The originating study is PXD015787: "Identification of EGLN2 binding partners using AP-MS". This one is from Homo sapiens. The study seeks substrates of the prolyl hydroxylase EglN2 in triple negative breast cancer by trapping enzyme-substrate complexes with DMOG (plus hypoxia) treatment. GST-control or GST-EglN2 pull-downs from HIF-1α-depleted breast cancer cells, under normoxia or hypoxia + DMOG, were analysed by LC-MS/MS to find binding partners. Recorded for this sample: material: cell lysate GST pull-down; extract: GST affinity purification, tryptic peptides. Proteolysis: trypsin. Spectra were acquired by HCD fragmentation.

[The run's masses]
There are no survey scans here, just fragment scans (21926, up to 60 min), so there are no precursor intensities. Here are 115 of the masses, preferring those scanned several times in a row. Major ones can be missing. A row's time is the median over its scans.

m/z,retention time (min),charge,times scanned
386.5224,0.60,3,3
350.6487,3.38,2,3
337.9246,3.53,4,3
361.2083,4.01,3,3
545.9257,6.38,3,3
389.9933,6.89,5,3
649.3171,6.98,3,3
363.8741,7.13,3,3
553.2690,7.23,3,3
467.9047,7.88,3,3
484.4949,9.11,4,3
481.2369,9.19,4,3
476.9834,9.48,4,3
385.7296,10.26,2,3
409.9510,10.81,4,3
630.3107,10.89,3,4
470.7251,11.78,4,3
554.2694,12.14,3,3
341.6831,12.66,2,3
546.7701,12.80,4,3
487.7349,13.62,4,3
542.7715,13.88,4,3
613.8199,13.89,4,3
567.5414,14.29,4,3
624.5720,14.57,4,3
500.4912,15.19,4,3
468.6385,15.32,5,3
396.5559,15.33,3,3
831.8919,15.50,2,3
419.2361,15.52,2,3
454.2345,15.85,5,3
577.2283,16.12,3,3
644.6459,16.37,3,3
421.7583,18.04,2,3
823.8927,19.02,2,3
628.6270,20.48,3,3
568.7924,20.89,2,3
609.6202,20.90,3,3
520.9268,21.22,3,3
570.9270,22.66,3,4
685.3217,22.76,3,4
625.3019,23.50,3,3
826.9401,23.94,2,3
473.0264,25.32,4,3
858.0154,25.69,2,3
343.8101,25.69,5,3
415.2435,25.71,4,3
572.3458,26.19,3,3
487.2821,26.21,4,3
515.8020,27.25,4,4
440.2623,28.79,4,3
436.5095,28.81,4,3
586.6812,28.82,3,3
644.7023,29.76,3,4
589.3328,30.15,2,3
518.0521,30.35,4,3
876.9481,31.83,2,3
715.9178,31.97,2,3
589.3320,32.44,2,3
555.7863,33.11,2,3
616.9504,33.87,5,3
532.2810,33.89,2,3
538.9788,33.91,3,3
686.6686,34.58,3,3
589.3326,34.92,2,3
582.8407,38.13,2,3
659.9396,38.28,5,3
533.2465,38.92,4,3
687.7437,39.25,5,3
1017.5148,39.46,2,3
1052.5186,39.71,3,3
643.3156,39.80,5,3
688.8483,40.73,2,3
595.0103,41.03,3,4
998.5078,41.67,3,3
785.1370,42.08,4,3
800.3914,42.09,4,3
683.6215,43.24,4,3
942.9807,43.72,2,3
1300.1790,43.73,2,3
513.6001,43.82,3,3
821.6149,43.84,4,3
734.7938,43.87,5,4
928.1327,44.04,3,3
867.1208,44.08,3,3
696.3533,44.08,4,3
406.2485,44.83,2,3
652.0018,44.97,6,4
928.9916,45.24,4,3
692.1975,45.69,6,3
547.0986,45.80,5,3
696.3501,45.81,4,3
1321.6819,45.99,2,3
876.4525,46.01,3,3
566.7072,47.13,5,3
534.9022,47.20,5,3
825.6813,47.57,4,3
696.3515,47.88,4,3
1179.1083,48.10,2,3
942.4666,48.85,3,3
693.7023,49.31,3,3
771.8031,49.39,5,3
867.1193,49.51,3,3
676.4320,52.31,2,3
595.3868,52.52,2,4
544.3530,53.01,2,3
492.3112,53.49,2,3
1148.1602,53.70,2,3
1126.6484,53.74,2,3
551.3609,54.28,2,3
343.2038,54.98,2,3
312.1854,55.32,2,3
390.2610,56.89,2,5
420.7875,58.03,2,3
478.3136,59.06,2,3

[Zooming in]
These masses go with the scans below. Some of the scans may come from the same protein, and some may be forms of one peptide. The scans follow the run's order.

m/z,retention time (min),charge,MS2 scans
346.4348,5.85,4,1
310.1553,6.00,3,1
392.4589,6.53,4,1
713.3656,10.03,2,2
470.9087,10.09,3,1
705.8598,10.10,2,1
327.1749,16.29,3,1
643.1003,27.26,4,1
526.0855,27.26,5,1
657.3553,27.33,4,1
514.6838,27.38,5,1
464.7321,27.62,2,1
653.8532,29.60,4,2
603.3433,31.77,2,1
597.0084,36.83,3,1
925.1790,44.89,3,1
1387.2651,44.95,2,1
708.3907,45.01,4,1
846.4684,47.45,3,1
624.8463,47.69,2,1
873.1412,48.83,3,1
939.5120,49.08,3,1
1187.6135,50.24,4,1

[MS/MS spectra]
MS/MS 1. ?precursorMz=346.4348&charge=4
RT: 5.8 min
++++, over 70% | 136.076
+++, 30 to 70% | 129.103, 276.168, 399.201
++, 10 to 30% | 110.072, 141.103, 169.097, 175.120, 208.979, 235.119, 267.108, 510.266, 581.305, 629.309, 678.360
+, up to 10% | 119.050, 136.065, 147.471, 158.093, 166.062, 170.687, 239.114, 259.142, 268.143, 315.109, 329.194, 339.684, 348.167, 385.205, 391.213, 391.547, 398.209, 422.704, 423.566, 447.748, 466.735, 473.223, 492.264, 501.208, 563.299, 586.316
Hits:
1) NPHEVKPAYATR [99%]
Source protein: Prolyl hydroxylase EGLN2 (EGLN2, Q96KS0)
Labelled peaks: y1 +R (175.120), y2 +T (276.168), y4 +YA (510.266), y5 +A (581.305), y6 +P (678.360), y6^2+ (339.684), y10^2+ (586.316), y10^3+ (391.213), y11^3+ +P (423.566), b7^3+ (268.143), y1-17 (158.093), y2-17 (259.142), y3-18 (329.194), y5-18 (563.299), internal-PA-28 (141.103), internal-PA (169.097), internal-PH (235.119), internal-HE-28 (239.114), internal-HE (267.108), imm. H (110.072), imm. Y (136.076), y10^3+ isotope (391.547)

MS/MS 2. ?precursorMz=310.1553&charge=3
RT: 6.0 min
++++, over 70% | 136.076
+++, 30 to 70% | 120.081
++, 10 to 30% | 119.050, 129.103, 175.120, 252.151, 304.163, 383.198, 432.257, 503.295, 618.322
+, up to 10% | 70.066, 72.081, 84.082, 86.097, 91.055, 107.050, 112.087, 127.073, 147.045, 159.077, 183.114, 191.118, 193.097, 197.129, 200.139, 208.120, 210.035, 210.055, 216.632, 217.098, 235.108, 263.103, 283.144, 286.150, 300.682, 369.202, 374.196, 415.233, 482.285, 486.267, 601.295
Hits:
1) YFDAKER [99%]
Source protein: Prolyl hydroxylase EGLN2 (EGLN2, Q96KS0)
Labelled peaks: y1 +R (175.120), y2 +E (304.163), y3 +K (432.257), y3^2+ (216.632), y4 +A (503.295), y4^2+ (252.151), y5 +D (618.322), y6^2+ +F (383.198), y2-18 (286.150), y3-17 (415.233), y3-17^2+ (208.120), y4-17 (486.267), y5-17 (601.295), y6-18^2+ (374.196), a2 (283.144), internal-AK (200.139), internal-FD-28 (235.108), internal-FD (263.103), imm. K-17 (84.082), imm. R-17 (112.087), imm. F (120.081), imm. Y (136.076)

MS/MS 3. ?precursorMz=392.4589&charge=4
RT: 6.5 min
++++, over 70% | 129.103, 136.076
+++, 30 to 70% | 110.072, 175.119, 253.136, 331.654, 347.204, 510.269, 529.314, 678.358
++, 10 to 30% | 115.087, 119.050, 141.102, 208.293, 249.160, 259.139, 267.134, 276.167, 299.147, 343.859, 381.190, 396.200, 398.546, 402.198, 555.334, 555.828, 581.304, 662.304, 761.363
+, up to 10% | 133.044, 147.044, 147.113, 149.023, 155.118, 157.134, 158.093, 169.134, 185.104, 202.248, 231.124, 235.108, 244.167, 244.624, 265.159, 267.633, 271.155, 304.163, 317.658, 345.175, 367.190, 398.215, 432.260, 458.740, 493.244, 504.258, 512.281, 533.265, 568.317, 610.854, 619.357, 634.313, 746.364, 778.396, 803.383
Compared with scan 1, this peptide measures about 184.10 Da heavier. Shared peaks include that scan's y1, y2, y4, y5 and y6.
Hits:
1) [+27.9949]-RNPHEVKPAYATR [85%]
2) another sequence or form [15%]
Source protein: Prolyl hydroxylase EGLN2 (EGLN2, Q96KS0)
Labelled peaks: y1 +R (175.119), y2 +T (276.167), y3 +A (347.204), y4 +Y (510.269), y5 +A (581.304), y6 +P (678.358), b1 +[+27.9949]-R (185.104), b2 +N (299.147), b3 +P (396.200), b4 +H (533.265), b4^2+ (267.134), b5 +E (662.304), b5^2+ (331.654), b6 +V (761.363), b6^2+ (381.190), y1-17 (158.093), y2-17 (259.139), y4-17 (493.244), a2 (271.155), internal-AY (235.108), imm. H (110.072), imm. Y (136.076)

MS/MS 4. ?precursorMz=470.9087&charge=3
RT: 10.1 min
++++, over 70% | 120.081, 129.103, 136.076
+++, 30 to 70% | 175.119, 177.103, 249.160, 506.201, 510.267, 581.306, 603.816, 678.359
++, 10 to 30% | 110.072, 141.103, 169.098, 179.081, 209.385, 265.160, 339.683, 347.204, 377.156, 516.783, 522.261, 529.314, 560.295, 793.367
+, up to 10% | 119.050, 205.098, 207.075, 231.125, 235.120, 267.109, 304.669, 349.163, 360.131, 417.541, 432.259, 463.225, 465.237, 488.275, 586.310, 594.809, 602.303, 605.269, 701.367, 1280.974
Relative to scan 1, this peptide measures about 27.99 Da heavier. The peaks in common include that scan's y1, y4, y5, y6, y6^2+ and y10^2+.
Hits:
1) [+27.9949]-NPHEVKPAYATR [85%]
2) another sequence or form [15%]
Source protein: Prolyl hydroxylase EGLN2 (EGLN2, Q96KS0)
Labelled peaks: y1 +R (175.119), y3 +AT (347.204), y4 +Y (510.267), y5 +A (581.306), y6 +P (678.359), y6^2+ (339.683), y10^2+ (586.310), b3 +[+27.9949]-NPH (377.156), b4 +E (506.201), b5 +V (605.269), b3-17 (360.131), a3 (349.163), parent-17^3+ (465.237), internal-PA-28 (141.103), internal-PA (169.098), internal-PH (235.120), internal-HE (267.109), imm. H (110.072), imm. Y (136.076)

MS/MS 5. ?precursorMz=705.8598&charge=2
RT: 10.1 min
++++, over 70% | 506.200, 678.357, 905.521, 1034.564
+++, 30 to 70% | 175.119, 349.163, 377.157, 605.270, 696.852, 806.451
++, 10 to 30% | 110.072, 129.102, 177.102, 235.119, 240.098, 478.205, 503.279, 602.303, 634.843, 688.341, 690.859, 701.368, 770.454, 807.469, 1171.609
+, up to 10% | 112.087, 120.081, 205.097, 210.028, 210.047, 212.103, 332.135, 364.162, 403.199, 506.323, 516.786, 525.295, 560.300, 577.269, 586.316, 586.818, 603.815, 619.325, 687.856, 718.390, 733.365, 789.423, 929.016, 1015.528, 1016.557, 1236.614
Same neutral mass as scan 4, at another charge and at about the same time. Recurring here: that scan's b3, b4, b5, y1, y6 and y10^2+.
Hits:
1) [+27.9949]-NPHEVKPAYATR [90%]
Source protein: Prolyl hydroxylase EGLN2 (EGLN2, Q96KS0)
Labelled peaks: y1 +R (175.119), y6 (678.357), y7 +K (806.451), y8 +V (905.521), y9 +E (1034.564), y10^2+ +H (586.316), y11^2+ +P (634.843), b2 +[+27.9949]-NP (240.098), b3 +H (377.157), b4 +E (506.200), b5 +V (605.270), b6 +K (733.365), b11 (1236.614), y7-17 (789.423), y9-18 (1016.557), a2 (212.103), a3 (349.163), a4 (478.205), parent-18^2+ (696.852), internal-PH (235.119), internal-PHE (364.162), internal-PAYA (403.199), imm. H (110.072), imm. R-17 (112.087), y10^2+ isotope (586.818)

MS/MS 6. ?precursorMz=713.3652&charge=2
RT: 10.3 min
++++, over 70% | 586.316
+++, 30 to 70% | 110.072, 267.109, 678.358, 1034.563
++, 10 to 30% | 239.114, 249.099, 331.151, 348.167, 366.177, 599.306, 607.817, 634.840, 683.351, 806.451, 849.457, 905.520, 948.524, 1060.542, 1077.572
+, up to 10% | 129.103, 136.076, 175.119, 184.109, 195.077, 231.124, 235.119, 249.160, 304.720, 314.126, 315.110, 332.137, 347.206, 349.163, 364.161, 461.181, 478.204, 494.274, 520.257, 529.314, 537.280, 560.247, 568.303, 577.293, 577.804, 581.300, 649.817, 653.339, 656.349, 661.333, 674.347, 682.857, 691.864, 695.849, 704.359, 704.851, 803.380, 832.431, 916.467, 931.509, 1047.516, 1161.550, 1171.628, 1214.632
Relative to scan 1, the neutral mass is about 43.01 Da heavier. Recurring here: that scan's y1, y5 and y6. Moved by the same mass, divided by the ion's charge: scan 1's y10^2+ to 607.817.
Hits:
1) NPHEVK[+43.0058]PAYATR [90%]
Source protein: Prolyl hydroxylase EGLN2 (EGLN2, Q96KS0)
Labelled peaks: y1 +R (175.119), y3 +AT (347.206), y5 +AY (581.300), y6 +P (678.358), y7 +K[+43.0058] (849.457), y8 +V (948.524), y9 +E (1077.572), y10 +H (1214.632), y10^2+ (607.817), y11^2+ +P (656.349), b3 +NPH (349.163), b4 +E (478.204), b8 (916.467), y6-17 (661.333), y7-17 (832.431), y8-17 (931.509), y9-17 (1060.542), y10-17^2+ (599.306), b2-17 (195.077), b3-18 (331.151), b3-17 (332.137), b4-17 (461.181), b5-17 (560.247), b6-17^2+ (366.177), a2 (184.109), parent-18^2+ (704.359), parent-17^2+ (704.851), internal-PH (235.119), internal-HE-28 (239.114), internal-HE-18 (249.099), internal-HE (267.109), internal-PHE (364.161), internal-HEVK[+43.0058] (537.280), imm. H (110.072), imm. Y (136.076)

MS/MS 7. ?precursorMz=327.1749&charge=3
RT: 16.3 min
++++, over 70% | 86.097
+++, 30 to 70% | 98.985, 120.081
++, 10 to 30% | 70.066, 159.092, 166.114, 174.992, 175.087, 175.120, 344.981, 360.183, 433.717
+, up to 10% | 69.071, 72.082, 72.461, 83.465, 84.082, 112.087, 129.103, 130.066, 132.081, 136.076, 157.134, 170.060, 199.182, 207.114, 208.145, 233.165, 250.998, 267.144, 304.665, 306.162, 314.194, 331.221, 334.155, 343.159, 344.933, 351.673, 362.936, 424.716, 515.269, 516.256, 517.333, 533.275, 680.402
Hits:
1) IFWSDRR [95%]
Source protein: Prolyl hydroxylase EGLN2 (EGLN2, Q96KS0)
Labelled peaks: y1 +R (175.120), y2 +R (331.221), y2^2+ (166.114), y4 +SD (533.275), y4^2+ (267.144), y5^2+ +W (360.183), y6^2+ +F (433.717), y2-17 (314.194), y4-18 (515.269), y5-17^2+ (351.673), y6-18^2+ (424.716), a2 (233.165), internal-FW-28 (306.162), internal-FW (334.155), imm. L/I (86.097), imm. R-17 (112.087), imm. F (120.081), imm. W (159.092)

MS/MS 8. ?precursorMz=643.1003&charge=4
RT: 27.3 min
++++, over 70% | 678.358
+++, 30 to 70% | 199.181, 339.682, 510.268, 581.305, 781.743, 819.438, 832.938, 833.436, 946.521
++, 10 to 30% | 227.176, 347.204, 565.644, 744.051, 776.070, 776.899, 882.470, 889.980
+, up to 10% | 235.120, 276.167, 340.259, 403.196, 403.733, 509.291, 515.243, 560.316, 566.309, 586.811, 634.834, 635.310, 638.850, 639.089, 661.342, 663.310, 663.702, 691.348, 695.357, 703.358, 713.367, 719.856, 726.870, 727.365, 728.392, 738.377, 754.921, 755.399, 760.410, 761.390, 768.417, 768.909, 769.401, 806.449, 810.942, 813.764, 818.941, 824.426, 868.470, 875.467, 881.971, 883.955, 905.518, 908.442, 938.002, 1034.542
Relative to scan 1, this peptide measures about 1186.66 Da heavier. Recurring here: scan 1's y2, y4, y5, y6 and y6^2+. Moved by the same mass, divided by the ion's charge: scan 1's b7^3+ to 663.702 (b16^3+ here).
Hits:
1) LLIFWSDRRNPHEVKPAYATR [99%]
Source protein: Prolyl hydroxylase EGLN2 (EGLN2, Q96KS0)
Labelled peaks: y2 +TR (276.167), y3 +A (347.204), y4 +Y (510.268), y5 +A (581.305), y6 +P (678.358), y6^2+ (339.682), y7 +K (806.449), y7^2+ (403.733), y8 +V (905.518), y14^3+ (565.644), y18^3+ (744.051), y19^3+ +I (781.743), y20^3+ +L (819.438), b2 +LL (227.176), b3 +I (340.259), b7 (875.467), b12^2+ (768.417), b13^2+ +E (832.938), b14^2+ +V (882.470), b15^2+ +K (946.521), b16^3+ +P (663.702), b13-17^2+ (824.426), b15-17^2+ (938.002), a2 (199.181), parent-17^4+ (638.850), internal-PH (235.120), internal-PAYA (403.196), b13^2+ isotope (833.436)

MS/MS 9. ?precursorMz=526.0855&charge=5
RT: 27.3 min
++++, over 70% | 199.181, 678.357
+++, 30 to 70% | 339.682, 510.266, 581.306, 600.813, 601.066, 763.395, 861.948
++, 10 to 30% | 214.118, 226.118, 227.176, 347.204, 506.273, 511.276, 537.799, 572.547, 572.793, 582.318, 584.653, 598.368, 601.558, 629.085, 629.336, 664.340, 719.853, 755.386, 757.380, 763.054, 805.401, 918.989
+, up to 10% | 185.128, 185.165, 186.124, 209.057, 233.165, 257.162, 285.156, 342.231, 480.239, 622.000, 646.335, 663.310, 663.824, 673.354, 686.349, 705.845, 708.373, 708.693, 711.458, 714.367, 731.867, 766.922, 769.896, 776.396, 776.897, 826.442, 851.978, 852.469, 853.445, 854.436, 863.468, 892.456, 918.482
Hits:
1) LLIFWSDRRNPHEVK[+57.0215]PAYATR [30%]
2) another sequence or form [70%]
Source protein: Prolyl hydroxylase EGLN2 (EGLN2, Q96KS0), if the peptide is right
Labelled peaks: y3 +ATR (347.204), y4 +Y (510.266), y5 +A (581.306), y6 +P (678.357), y6^2+ (339.682), y7 +K[+57.0215] (863.468), y14^3+ (584.653), y18^3+ (763.054), b2 +LL (227.176), a2 (199.181), y18^3+ isotope (763.395)

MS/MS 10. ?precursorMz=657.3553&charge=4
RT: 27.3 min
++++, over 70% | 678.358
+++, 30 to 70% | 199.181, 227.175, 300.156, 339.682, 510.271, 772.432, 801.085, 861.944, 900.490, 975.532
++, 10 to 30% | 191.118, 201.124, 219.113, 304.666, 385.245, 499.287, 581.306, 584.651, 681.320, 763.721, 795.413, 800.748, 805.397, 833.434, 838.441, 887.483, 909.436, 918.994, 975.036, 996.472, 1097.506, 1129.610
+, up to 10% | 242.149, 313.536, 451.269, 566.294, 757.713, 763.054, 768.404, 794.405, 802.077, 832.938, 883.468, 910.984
Hits:
1) LLIFWSDRRNPHEVK[+57.0215]PAYATR [20%]
2) LLIFWSDRRNPH[+57.0215]EVKPAYATR [5%]
3) LLIFWSDRRNPHE[+57.0215]VKPAYATR [5%]
4) another sequence or form [70%]
The fragments leave the site open.
Source protein: Prolyl hydroxylase EGLN2 (EGLN2, Q96KS0), if the peptide is right
Labelled peaks (top candidate): y4 (510.271), y5 +A (581.306), y6 +P (678.358), y6^2+ (339.682), y14^3+ (584.651), y18^3+ (763.054), y19^3+ +I (800.748), y20^3+ +L (838.441), b2 +LL (227.175), b13^2+ (832.938), b15^2+ +VK[+57.0215] (975.036), a2 (199.181), y19^3+ isotope (801.085), b15^2+ isotope (975.532)

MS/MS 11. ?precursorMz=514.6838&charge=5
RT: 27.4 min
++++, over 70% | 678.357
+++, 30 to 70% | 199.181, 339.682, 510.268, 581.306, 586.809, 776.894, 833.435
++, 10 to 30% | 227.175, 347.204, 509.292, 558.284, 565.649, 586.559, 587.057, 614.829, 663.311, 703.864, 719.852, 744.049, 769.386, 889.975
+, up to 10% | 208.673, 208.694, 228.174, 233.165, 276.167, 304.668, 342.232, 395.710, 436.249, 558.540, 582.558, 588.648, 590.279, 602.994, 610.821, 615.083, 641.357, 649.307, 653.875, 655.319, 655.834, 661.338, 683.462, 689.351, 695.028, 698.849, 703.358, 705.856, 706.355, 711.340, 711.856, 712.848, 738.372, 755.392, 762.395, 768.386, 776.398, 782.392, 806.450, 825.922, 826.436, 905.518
The same neutral mass as scan 8, at another charge and at about the same time. Shared peaks include scan 8's y4, y5, y6, y6^2+, y7, y8, y14^3+ and y18^3+.
Hits:
1) LLIFWSDRRNPHEVKPAYATR [99%]
Source protein: Prolyl hydroxylase EGLN2 (EGLN2, Q96KS0)
Labelled peaks: y2 +TR (276.167), y3 +A (347.204), y4 +Y (510.268), y5 +A (581.306), y6 +P (678.357), y6^2+ (339.682), y7 +K (806.450), y8 +V (905.518), y14^3+ (565.649), y17^3+ +WSD (695.028), y18^3+ +F (744.049), b2 +LL (227.175), b14^3+ (588.648), y6-17 (661.338), a2 (199.181)

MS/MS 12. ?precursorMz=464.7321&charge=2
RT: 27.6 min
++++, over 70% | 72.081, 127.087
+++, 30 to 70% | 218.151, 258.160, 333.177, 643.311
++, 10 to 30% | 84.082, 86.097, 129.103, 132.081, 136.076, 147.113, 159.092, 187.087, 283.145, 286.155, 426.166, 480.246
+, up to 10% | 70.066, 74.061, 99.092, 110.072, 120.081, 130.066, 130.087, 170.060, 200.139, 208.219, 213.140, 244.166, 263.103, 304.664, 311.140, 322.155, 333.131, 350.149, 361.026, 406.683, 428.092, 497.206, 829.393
Hits:
1) VWYFDAK [99%]
Source protein: Prolyl hydroxylase EGLN2 (EGLN2, Q96KS0)
Labelled peaks: y1 +K (147.113), y2 +A (218.151), y3 +D (333.177), y4 +F (480.246), y5 +Y (643.311), y5^2+ (322.155), y6 +W (829.393), b2 +VW (286.155), y1-18 (129.103), y1-17 (130.087), y2-18 (200.139), y6-17^2+ (406.683), a2 (258.160), internal-FD (263.103), internal-YF-28 (283.145), internal-YF (311.140), internal-WY (350.149), internal-YFD (426.166), internal-YFDA (497.206), imm. V (72.081), imm. K-17 (84.082), imm. F (120.081), imm. Y (136.076), imm. W (159.092)

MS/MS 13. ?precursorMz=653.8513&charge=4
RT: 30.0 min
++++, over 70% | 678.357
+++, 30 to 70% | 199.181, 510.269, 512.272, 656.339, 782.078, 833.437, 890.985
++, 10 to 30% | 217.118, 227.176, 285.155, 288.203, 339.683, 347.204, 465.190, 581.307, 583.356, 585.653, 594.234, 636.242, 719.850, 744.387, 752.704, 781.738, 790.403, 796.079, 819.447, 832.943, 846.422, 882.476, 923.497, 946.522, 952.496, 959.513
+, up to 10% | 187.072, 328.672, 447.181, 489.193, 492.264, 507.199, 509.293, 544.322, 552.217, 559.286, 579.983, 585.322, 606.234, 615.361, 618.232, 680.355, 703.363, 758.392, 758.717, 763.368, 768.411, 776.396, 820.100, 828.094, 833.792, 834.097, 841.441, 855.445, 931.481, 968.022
Against scan 11, the neutral mass is about 42.99 Da heavier. The peaks in common include that scan's b2, y3, y4, y5, y6 and y6^2+. Moved by the same mass, divided by the ion's charge: scan 11's y14^3+ to 579.983, y18^3+ to 758.392.
Hits:
1) LLIFWSDRRNPHEVK[+43.0058]PAYATR [90%]
Source protein: Prolyl hydroxylase EGLN2 (EGLN2, Q96KS0)
Labelled peaks: y3 +ATR (347.204), y4 +Y (510.269), y5 +A (581.307), y6 +P (678.357), y6^2+ (339.683), y11^2+ (656.339), y14^3+ +RRN (579.983), y18^3+ (758.392), y19^3+ +I (796.079), b2 +LL (227.176), b12^2+ (768.411), b13^2+ +E (832.943), b14^2+ +V (882.476), b15^2+ +K[+43.0058] (968.022), y4-18 (492.264), b15-17^2+ (959.513), a2 (199.181)

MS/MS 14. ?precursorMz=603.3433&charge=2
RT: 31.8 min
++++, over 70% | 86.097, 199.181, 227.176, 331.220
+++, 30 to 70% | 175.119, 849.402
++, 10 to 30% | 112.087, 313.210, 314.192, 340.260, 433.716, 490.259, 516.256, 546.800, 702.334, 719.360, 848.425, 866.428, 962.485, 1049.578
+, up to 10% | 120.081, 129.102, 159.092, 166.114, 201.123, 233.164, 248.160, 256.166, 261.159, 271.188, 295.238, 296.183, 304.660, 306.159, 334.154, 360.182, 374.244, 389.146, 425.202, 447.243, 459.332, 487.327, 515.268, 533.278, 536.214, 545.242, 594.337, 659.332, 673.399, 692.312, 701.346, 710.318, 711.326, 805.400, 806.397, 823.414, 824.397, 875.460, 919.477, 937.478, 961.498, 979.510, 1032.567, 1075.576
Against scan 7, the neutral mass is about 226.17 Da heavier. Recurring here: that scan's y1, y2, y4, y5^2+ and y6^2+.
Hits:
1) LLIFWSDRR [99%]
Source protein: Prolyl hydroxylase EGLN2 (EGLN2, Q96KS0)
Labelled peaks: y1 +R (175.119), y2 +R (331.220), y4 +SD (533.278), y5 +W (719.360), y5^2+ (360.182), y6 +F (866.428), y6^2+ (433.716), y7 +I (979.510), y7^2+ (490.259), y8^2+ +L (546.800), b2 +LL (227.176), b3 +I (340.260), b4 +F (487.327), b5 +W (673.399), b7 +SD (875.460), y2-18 (313.210), y2-17 (314.192), y4-18 (515.268), y4-17 (516.256), y5-18 (701.346), y5-17 (702.334), y6-18 (848.425), y6-17 (849.402), y6-17^2+ (425.202), y7-18 (961.498), y7-17 (962.485), y8-17 (1075.576), a2 (199.181), a4 (459.332), parent-18^2+ (594.337), internal-IF-28 (233.164), internal-IF (261.159), internal-FW-28 (306.159), internal-FW (334.154), internal-LIF (374.244), internal-WSD (389.146), internal-FWSD (536.214), imm. L/I (86.097), imm. R-17 (112.087), imm. F (120.081), imm. W (159.092)

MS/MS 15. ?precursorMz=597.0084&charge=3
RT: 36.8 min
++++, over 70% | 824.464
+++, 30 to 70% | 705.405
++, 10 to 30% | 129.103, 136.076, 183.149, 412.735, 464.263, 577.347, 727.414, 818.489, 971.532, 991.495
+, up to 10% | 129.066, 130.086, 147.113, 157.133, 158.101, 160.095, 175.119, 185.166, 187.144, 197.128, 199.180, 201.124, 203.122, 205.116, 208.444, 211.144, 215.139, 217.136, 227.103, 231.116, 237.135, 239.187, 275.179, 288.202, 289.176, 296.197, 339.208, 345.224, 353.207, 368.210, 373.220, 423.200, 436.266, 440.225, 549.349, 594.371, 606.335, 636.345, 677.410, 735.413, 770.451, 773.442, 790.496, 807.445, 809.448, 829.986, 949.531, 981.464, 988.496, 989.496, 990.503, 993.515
Hits:
1) VHGGLLQIFPEGRPVVA [90%]
Source protein: Prolyl hydroxylase EGLN2 (EGLN2, Q96KS0)
Labelled peaks: y7 (727.414), y8 +P (824.464), y8^2+ (412.735), y9 +F (971.532), b2 +VH (237.135), b5 +GGL (464.263), b6 +L (577.347), b6^2+ (289.176), b7 +Q (705.405), b7^2+ (353.207), b8 +I (818.489), y8-17 (807.445), a5 (436.266), a6 (549.349), a7 (677.410), a8 (790.496), internal-PV (197.128), internal-PE (227.103), internal-PVV (296.197), internal-PEGR (440.225), internal-PEGRPV (636.345)

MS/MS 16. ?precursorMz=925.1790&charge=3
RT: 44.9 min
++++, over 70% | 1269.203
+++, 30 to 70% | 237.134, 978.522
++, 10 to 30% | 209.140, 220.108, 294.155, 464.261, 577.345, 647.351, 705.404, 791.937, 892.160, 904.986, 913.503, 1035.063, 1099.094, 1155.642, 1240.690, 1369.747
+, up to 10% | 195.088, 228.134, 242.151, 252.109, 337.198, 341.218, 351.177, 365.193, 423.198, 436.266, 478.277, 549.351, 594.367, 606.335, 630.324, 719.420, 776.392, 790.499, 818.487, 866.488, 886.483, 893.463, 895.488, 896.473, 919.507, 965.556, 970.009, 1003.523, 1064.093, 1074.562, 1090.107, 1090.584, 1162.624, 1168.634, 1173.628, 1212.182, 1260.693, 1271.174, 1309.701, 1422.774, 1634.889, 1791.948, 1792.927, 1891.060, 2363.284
Compared with scan 15, this peptide measures about 984.51 Da heavier. Shared peaks include that scan's b2, b5, b6, b7 and b8. Moved by the same mass, divided by the ion's charge: that scan's y8^2+ to 904.986 (y16^2+ here).
Hits:
1) VHGGLLQIFPEGRPVVANIEPLFDR [99%]
Source protein: Prolyl hydroxylase EGLN2 (EGLN2, Q96KS0)
Labelled peaks: y5 (647.351), y6 +E (776.392), y8 +NI (1003.523), y9 +A (1074.562), y10 +V (1173.628), y12 +PV (1369.747), y14^2+ +GR (791.937), y16^2+ +PE (904.986), y17^2+ +F (978.522), y18^2+ +I (1035.063), y19^2+ +Q (1099.094), y20^2+ +L (1155.642), y21^2+ +L (1212.182), y22^2+ +G (1240.690), y23^2+ +G (1269.203), y24^3+ +H (892.160), b2 +VH (237.134), b3 +G (294.155), b4 +G (351.177), b5 +L (464.261), b6 +L (577.345), b7 +Q (705.404), b8 +I (818.487), b9 +F (965.556), b20^2+ (1064.093), y5-17 (630.324), y16-17 (1791.948), y16-17^2+ (896.473), y17-17^2+ (970.009), y19-17^2+ (1090.584), y23-17^2+ (1260.693), a2 (209.140), a5 (436.266), a6 (549.351), a8 (790.499), parent-17^3+ (919.507), internal-HG (195.088), internal-NI (228.134), internal-LQ (242.151), internal-HGG (252.109), internal-GGLL (341.218), internal-HGGL (365.193)

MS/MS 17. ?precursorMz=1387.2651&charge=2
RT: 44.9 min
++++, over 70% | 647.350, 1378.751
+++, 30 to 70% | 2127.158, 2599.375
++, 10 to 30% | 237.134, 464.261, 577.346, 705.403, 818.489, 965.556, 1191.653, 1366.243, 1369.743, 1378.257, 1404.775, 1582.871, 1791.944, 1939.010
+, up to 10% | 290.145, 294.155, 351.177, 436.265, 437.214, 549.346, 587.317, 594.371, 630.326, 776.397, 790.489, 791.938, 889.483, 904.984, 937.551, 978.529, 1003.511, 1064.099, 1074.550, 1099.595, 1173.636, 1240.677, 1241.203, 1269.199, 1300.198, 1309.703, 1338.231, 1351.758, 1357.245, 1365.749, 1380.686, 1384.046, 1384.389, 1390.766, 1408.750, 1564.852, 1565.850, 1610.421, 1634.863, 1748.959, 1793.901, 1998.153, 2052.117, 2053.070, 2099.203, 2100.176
Same neutral mass as scan 16, in a different charge state and at about the same time. Shared peaks include scan 16's y9, y10, y12, y14^2+, y16^2+, y17^2+, y22^2+ and y23^2+.
Hits:
1) VHGGLLQIFPEGRPVVANIEPLFDR [99%]
Source protein: Prolyl hydroxylase EGLN2 (EGLN2, Q96KS0)
Labelled peaks: y2 +DR (290.145), y3 +F (437.214), y5 +PL (647.350), y6 +E (776.397), y7 +I (889.483), y8 +N (1003.511), y9 +A (1074.550), y10 +V (1173.636), y12 +PV (1369.743), y14 +GR (1582.871), y14^2+ (791.938), y16^2+ +PE (904.984), y17^2+ +F (978.529), y22^2+ (1240.677), y23^2+ +G (1269.199), b2 +VH (237.134), b3 +G (294.155), b4 +G (351.177), b5 +L (464.261), b6 +L (577.346), b7 +Q (705.403), b8 +I (818.489), b9 +F (965.556), b11 +PE (1191.653), b13 +GR (1404.775), b19 (1998.153), b20 +E (2127.158), b20^2+ (1064.099), b24 (2599.375), b24^2+ (1300.198), y5-17 (630.326), y14-18 (1564.852), y14-17 (1565.850), y16-17 (1791.944), y17-17 (1939.010), y18-17 (2052.117), a5 (436.265), a8 (790.489), parent-18^2+ (1378.257), parent-17^2+ (1378.751)

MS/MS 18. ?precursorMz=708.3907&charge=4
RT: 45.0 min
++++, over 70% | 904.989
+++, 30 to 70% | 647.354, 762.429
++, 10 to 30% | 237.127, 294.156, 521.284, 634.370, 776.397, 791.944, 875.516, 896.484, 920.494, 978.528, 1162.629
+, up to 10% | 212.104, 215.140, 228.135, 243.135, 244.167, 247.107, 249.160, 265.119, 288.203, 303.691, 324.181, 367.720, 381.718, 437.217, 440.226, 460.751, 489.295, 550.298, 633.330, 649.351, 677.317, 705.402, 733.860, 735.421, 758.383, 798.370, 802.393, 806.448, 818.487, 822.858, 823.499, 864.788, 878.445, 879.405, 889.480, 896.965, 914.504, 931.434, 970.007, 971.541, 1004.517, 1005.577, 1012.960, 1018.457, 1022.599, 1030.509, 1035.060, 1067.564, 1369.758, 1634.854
Compared with scan 17, the neutral mass is about 57.02 Da heavier. Recurring here: that scan's y3, y5, y6, y7, y12, y14^2+, y16^2+ and y17^2+. Shifted by that mass: scan 17's b2 to 294.156, b5 to 521.284, b6 to 634.370, b7 to 762.429, b8 to 875.516.
Hits:
1) [+57.0215]-VHGGLLQIFPEGRPVVANIEPLFDR [50%]
2) VH[+57.0215]GGLLQIFPEGRPVVANIEPLFDR [20%]
3) another sequence or form [30%]
The fragments leave the site open.
Source protein: Prolyl hydroxylase EGLN2 (EGLN2, Q96KS0), if the peptide is right
Labelled peaks (top candidate): y3 +FDR (437.217), y4 +L (550.298), y5 +P (647.354), y5^2+ (324.181), y6 +E (776.397), y7 +I (889.480), y12 (1369.758), y14^2+ +GR (791.944), y16^2+ +PE (904.989), y17^2+ +F (978.528), y18^2+ +I (1035.060), b2 +[+57.0215]-VH (294.156), b5 +GGL (521.284), b6 +L (634.370), b7 +Q (762.429), b7^2+ (381.718), b8 +I (875.516), b18^2+ (971.541), y6-18 (758.383), y16-17^2+ (896.484), y17-17^2+ (970.007), internal-IE-28 (215.140), internal-NI (228.135), internal-IE (243.135), internal-PEGR (440.226)

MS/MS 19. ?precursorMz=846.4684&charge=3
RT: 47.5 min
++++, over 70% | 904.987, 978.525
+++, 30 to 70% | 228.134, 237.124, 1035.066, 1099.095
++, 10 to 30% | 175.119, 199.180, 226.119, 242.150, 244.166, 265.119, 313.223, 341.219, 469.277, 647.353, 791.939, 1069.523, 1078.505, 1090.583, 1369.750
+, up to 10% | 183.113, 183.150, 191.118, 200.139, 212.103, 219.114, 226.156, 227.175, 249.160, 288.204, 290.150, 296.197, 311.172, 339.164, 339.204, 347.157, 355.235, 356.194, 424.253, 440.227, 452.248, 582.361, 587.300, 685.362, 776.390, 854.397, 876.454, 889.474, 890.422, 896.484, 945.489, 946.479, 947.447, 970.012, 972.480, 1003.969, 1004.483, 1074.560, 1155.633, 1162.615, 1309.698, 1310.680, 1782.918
Relative to scan 16, this peptide measures about 236.13 Da lighter. Shared peaks include scan 16's y9, y12, y14^2+, y16^2+, y17^2+, y18^2+, y19^2+ and y20^2+. Shifted by that mass: scan 16's b5 to 228.134 (b3 here), b6 to 341.219 (b4 here), b7 to 469.277 (b5 here), b8 to 582.361 (b6 here).
Hits:
1) GGLLQIFPEGRPVVANIEPLFDR [99%]
Source protein: Prolyl hydroxylase EGLN2 (EGLN2, Q96KS0)
Labelled peaks: y1 +R (175.119), y2 +D (290.150), y3^2+ +F (219.114), y5 +PL (647.353), y6 +E (776.390), y7 +I (889.474), y9 +AN (1074.560), y12 +PVV (1369.750), y14^2+ +GR (791.939), y16^2+ +PE (904.987), y17^2+ +F (978.525), y18^2+ +I (1035.066), y19^2+ +Q (1099.095), y20^2+ +L (1155.633), b3 +GGL (228.134), b4 +L (341.219), b5 +Q (469.277), b6 +I (582.361), y17-17^2+ (970.012), y19-17^2+ (1090.583), b5-17 (452.248), a3 (200.139), a4 (313.223), internal-LL-28 (199.180), internal-LL (227.175), internal-LQ (242.150), internal-PVV (296.197), internal-LLQ (355.235), internal-PEGR (440.227)

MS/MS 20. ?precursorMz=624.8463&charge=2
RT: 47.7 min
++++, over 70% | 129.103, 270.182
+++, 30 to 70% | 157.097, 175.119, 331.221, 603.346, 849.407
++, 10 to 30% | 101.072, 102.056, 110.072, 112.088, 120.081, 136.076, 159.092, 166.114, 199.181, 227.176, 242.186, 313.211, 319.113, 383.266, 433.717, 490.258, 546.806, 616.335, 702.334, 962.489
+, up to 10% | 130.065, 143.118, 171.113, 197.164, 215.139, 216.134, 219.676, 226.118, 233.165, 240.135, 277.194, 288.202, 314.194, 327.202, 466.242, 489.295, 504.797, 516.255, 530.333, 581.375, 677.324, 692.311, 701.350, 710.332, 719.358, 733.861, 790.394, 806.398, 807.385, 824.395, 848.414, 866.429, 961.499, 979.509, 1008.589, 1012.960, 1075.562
Compared with scan 14, the neutral mass is about 43.01 Da heavier. Recurring here: scan 14's y1, y2, y5, y6, y6^2+, y7, y7^2+ and y8^2+. Shifted by that mass: that scan's b2 to 270.182, b3 to 383.266, b4 to 530.333.
Hits:
1) [+43.0058]-LLIFWSDRR [90%]
Source protein: Prolyl hydroxylase EGLN2 (EGLN2, Q96KS0)
Labelled peaks: y1 +R (175.119), y2 +R (331.221), y5 +WSD (719.358), y6 +F (866.429), y6^2+ (433.717), y7 +I (979.509), y7^2+ (490.258), y8^2+ +L (546.806), b1 +[+43.0058]-L (157.097), b2 +L (270.182), b3 +I (383.266), b4 +F (530.333), y2-18 (313.211), y2-17 (314.194), y4-17 (516.255), y5-18 (701.350), y5-17 (702.334), y6-18 (848.414), y6-17 (849.407), y7-18 (961.499), y7-17 (962.489), y8-17 (1075.562), a1 (129.103), a2 (242.186), parent-17^2+ (616.335), internal-LI-28 (199.181), internal-LI (227.176), imm. R-17 (112.088), imm. F (120.081), imm. W (159.092)

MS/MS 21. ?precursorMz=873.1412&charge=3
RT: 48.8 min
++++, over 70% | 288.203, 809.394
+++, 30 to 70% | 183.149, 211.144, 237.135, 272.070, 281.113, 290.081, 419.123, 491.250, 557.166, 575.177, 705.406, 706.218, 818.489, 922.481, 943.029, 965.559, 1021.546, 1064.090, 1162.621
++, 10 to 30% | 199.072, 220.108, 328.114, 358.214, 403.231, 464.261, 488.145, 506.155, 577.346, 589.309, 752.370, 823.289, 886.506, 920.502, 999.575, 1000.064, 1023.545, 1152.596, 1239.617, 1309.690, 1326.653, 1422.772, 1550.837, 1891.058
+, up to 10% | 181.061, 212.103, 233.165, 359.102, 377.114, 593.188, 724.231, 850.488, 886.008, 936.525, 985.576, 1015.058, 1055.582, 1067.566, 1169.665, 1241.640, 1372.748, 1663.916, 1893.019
Relative to scan 16, the neutral mass is about 156.11 Da lighter. Shared peaks include scan 16's b2, b5, b6, b7, b8, b9 and b20^2+. Shifted by that mass: that scan's y5 to 491.250 (y4 here).
Hits:
1) VHGGLLQIFPEGRPVVANIEPLFD [99%]
Source protein: Prolyl hydroxylase EGLN2 (EGLN2, Q96KS0)
Labelled peaks: y2 +FD (281.113), y4 +PL (491.250), b2 +VH (237.135), b5 +GGL (464.261), b6 +L (577.346), b7 +Q (705.406), b8 +I (818.489), b9 +F (965.559), b16^2+ (850.488), b17^2+ +A (886.008), b18^2+ +N (943.029), b19^2+ +I (999.575), b20^2+ +E (1064.090), b20-17^2+ (1055.582), internal-IFP (358.214), b17^2+ isotope (886.506)

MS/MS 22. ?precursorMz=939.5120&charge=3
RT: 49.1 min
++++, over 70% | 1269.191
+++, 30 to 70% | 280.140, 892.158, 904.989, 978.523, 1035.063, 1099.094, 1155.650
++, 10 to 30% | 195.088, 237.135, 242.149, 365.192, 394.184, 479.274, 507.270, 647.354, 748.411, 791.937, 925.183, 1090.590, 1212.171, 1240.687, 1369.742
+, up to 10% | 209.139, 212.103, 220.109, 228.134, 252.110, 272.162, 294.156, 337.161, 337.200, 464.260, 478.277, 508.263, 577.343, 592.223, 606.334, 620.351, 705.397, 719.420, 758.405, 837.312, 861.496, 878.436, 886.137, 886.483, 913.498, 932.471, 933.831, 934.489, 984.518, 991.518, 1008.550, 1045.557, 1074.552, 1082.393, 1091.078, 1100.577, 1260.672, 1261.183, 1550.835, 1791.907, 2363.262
Against scan 17, this peptide measures about 43.00 Da heavier. Recurring here: scan 17's y5, y9, y12, y14^2+, y16^2+, y17^2+, y22^2+ and y23^2+. Moved by the same mass: scan 17's b2 to 280.140, b3 to 337.161, b4 to 394.184, b5 to 507.270, b6 to 620.351.
Hits:
1) [+43.0058]-VHGGLLQIFPEGRPVVANIEPLFDR [90%]
Source protein: Prolyl hydroxylase EGLN2 (EGLN2, Q96KS0)
Labelled peaks: y5 (647.354), y9 (1074.552), y12 +PVV (1369.742), y14^2+ +GR (791.937), y16^2+ +PE (904.989), y17^2+ +F (978.523), y18^2+ +I (1035.063), y19^2+ +Q (1099.094), y20^2+ +L (1155.650), y21^2+ +L (1212.171), y22^2+ +G (1240.687), y23^2+ +G (1269.191), y24^3+ +H (892.158), b2 +[+43.0058]-VH (280.140), b3 +G (337.161), b4 +G (394.184), b5 +L (507.270), b6 +L (620.351), b7 +Q (748.411), b8 +I (861.496), b9 +F (1008.550), y19-17^2+ (1090.590), y23-17^2+ (1260.672), b22-17 (2363.262), a5 (479.274), parent-17^3+ (933.831), internal-HG (195.088), internal-NI (228.134), internal-LQ (242.149), internal-HGG (252.110), internal-HGGL (365.192), y23-17^2+ isotope (1261.183)

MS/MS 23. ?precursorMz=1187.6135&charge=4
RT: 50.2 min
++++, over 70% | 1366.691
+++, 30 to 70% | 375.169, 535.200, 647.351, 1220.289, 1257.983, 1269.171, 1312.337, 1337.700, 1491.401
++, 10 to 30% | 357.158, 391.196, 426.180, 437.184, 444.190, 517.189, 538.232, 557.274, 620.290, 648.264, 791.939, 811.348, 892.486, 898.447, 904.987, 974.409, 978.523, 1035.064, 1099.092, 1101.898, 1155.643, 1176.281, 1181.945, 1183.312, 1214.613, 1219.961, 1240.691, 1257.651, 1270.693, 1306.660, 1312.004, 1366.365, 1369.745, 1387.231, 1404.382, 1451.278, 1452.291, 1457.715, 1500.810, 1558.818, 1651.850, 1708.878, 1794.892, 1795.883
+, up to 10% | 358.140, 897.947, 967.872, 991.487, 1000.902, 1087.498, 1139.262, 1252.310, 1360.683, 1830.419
Hits:
1) C[+57.0215]ITC[+57.0215]IYYLNQNWDVKVHGGLLQIFPEGRPVVANIEPLFDR via the M+3 peak [95%]
Source protein: Prolyl hydroxylase EGLN2 (EGLN2, Q96KS0)
Labelled peaks: y5 (647.351), y12 (1369.745), y14^2+ +GR (791.939), y16^2+ +PE (904.987), y17^2+ +F (978.523), y18^2+ +I (1035.064), y19^2+ +Q (1099.092), y20^2+ +L (1155.643), y22^2+ +GL (1240.691), y26^3+ (967.872), y27^3+ +V (1000.902), y30^3+ +NWD (1139.262), y32^3+ +NQ (1219.961), y35^3+ +YYL (1366.365), b3 +C[+57.0215]IT (375.169), b4 +C[+57.0215] (535.200), b6 +IY (811.348), b7 +Y (974.409), b8 +L (1087.498), b35^3+ (1366.691), b3-18 (357.158), b4-18 (517.189), internal-YLN (391.196), internal-C[+57.0215]IY (437.184), internal-TC[+57.0215]IY (538.232), y32^3+ isotope (1220.289)

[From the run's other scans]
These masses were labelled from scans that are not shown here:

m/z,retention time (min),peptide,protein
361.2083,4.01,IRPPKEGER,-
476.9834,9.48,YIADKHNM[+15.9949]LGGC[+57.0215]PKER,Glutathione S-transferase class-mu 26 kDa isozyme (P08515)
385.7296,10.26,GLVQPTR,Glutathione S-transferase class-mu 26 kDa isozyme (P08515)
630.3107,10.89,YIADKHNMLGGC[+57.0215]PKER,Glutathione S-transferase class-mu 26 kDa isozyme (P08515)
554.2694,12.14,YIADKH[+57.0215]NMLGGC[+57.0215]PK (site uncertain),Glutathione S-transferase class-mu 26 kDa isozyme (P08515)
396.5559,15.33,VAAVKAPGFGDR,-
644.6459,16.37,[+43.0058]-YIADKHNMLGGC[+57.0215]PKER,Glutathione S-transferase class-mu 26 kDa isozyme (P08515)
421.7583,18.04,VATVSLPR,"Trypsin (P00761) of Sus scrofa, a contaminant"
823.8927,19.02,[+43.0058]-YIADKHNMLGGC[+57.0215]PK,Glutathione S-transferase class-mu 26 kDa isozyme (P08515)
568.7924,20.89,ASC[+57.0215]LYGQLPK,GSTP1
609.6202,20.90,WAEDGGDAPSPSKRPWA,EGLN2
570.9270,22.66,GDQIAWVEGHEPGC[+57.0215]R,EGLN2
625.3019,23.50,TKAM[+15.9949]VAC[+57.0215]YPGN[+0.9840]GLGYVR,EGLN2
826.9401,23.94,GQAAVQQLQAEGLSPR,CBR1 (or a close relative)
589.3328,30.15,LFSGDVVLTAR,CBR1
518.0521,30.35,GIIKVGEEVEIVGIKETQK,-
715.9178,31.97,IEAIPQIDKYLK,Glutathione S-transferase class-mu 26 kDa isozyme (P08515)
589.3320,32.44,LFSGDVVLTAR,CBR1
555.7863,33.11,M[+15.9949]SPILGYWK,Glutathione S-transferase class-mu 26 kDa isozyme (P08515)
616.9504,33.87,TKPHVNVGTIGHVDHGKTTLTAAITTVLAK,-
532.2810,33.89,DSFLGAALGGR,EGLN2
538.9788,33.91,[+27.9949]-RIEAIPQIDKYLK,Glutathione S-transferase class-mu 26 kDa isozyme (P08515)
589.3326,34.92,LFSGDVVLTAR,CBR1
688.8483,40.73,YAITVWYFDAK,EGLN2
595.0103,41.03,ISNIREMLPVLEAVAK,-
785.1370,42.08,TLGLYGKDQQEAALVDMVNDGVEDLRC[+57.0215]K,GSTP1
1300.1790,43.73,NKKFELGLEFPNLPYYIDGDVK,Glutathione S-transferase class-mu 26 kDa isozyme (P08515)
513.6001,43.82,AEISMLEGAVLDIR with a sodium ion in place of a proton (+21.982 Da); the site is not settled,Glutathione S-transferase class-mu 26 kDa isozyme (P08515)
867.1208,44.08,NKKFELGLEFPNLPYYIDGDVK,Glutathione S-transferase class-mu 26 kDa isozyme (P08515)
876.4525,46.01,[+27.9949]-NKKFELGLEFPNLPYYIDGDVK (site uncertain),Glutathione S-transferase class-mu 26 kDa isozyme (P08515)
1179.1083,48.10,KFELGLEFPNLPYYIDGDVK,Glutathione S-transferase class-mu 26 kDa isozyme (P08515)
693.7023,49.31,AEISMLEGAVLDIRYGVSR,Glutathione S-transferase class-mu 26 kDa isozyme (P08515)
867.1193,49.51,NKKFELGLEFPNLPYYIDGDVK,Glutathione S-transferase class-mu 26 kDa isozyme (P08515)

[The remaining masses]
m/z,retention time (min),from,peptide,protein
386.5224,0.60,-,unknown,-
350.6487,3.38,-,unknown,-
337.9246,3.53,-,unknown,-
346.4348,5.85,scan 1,NPHEVKPAYATR,EGLN2
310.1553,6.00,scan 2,YFDAKER,EGLN2
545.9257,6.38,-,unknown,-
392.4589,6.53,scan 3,[+27.9949]-RNPHEVKPAYATR,EGLN2
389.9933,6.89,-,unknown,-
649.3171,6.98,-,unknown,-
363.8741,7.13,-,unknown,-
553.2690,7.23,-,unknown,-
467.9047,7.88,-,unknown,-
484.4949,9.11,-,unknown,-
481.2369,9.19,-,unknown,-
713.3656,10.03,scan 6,NPHEVK[+43.0058]PAYATR,EGLN2
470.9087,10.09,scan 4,[+27.9949]-NPHEVKPAYATR,EGLN2
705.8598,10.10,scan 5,[+27.9949]-NPHEVKPAYATR,EGLN2
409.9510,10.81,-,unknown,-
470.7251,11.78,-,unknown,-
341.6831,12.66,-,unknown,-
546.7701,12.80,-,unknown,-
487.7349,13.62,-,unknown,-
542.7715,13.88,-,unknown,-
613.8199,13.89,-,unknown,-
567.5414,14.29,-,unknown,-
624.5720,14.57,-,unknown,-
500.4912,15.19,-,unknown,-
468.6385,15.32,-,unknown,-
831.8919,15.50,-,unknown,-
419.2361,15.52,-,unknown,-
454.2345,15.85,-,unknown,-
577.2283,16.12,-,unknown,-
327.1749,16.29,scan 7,IFWSDRR,EGLN2
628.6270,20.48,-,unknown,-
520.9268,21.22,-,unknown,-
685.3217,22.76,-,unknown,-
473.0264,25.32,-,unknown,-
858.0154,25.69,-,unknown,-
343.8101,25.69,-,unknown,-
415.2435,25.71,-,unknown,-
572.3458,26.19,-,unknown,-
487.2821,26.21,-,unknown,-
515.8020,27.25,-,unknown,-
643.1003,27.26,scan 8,LLIFWSDRRNPHEVKPAYATR,EGLN2
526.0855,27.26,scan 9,LLIFWSDRRNPHEVK[+57.0215]PAYATR (only a guess),"EGLN2, if the peptide is right"
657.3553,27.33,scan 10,LLIFWSDRRNPHEVK[+57.0215]PAYATR (only a guess),"EGLN2, if the peptide is right"
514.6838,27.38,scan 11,LLIFWSDRRNPHEVKPAYATR,EGLN2
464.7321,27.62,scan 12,VWYFDAK,EGLN2
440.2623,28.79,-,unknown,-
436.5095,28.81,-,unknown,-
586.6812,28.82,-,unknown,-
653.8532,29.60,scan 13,LLIFWSDRRNPHEVK[+43.0058]PAYATR,EGLN2
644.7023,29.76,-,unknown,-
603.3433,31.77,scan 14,LLIFWSDRR,EGLN2
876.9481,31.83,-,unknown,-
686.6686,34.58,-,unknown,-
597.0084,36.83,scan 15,VHGGLLQIFPEGRPVVA,EGLN2
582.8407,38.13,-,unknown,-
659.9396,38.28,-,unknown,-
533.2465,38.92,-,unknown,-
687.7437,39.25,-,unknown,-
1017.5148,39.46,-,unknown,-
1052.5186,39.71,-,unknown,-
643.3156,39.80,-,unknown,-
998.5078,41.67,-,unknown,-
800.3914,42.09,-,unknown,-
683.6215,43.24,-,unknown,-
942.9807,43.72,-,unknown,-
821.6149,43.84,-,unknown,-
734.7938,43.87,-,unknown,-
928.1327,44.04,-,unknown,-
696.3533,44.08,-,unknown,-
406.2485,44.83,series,"probably a PEG-type polymer or detergent, one of a series with steps of C2H4O",-
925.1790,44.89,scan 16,VHGGLLQIFPEGRPVVANIEPLFDR,EGLN2
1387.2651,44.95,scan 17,VHGGLLQIFPEGRPVVANIEPLFDR,EGLN2
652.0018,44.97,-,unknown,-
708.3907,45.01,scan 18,[+57.0215]-VHGGLLQIFPEGRPVVANIEPLFDR (uncertain),"EGLN2, if the peptide is right"
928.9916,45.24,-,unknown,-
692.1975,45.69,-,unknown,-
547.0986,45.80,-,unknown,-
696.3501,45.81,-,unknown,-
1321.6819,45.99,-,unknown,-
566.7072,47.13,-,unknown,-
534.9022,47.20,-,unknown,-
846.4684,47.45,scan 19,GGLLQIFPEGRPVVANIEPLFDR,EGLN2
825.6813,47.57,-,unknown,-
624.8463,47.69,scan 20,[+43.0058]-LLIFWSDRR,EGLN2
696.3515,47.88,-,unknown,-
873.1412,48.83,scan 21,VHGGLLQIFPEGRPVVANIEPLFD,EGLN2
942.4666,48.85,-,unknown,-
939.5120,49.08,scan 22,[+43.0058]-VHGGLLQIFPEGRPVVANIEPLFDR,EGLN2
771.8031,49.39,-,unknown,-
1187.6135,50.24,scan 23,C[+57.0215]ITC[+57.0215]IYYLNQNWDVKVHGGLLQIFPEGRPVVANIEPLFDR via the M+3 peak,EGLN2
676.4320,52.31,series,"probably a PEG-type polymer or detergent, one of a series with steps of C2H4O",-
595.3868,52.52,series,"probably a PEG-type polymer or detergent, one of a series with steps of C2H4O",-
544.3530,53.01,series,"probably a PEG-type polymer or detergent, one of a series with steps of C2H4O",-
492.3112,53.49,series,"probably a PEG-type polymer or detergent, one of a series with steps of C2H4O",-
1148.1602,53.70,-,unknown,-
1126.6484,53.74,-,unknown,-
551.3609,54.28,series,"probably a PEG-type polymer or detergent, one of a series with steps of C2H4O",-
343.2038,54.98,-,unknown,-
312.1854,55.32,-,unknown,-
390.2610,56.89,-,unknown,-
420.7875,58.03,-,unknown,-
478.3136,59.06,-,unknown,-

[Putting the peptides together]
- Scans 1, 2, 3, 4, 5, 6, 7, 8, 11, 12, 13, 14, 15, 16, 17, 19, 20, 21, 22 and 23: 12 peptides of Prolyl hydroxylase EGLN2 (EGLN2, Q96KS0). These scans cover residues 307-367 and 372-380 of its 407 residues. Scans 9, 10 and 18 may belong here too.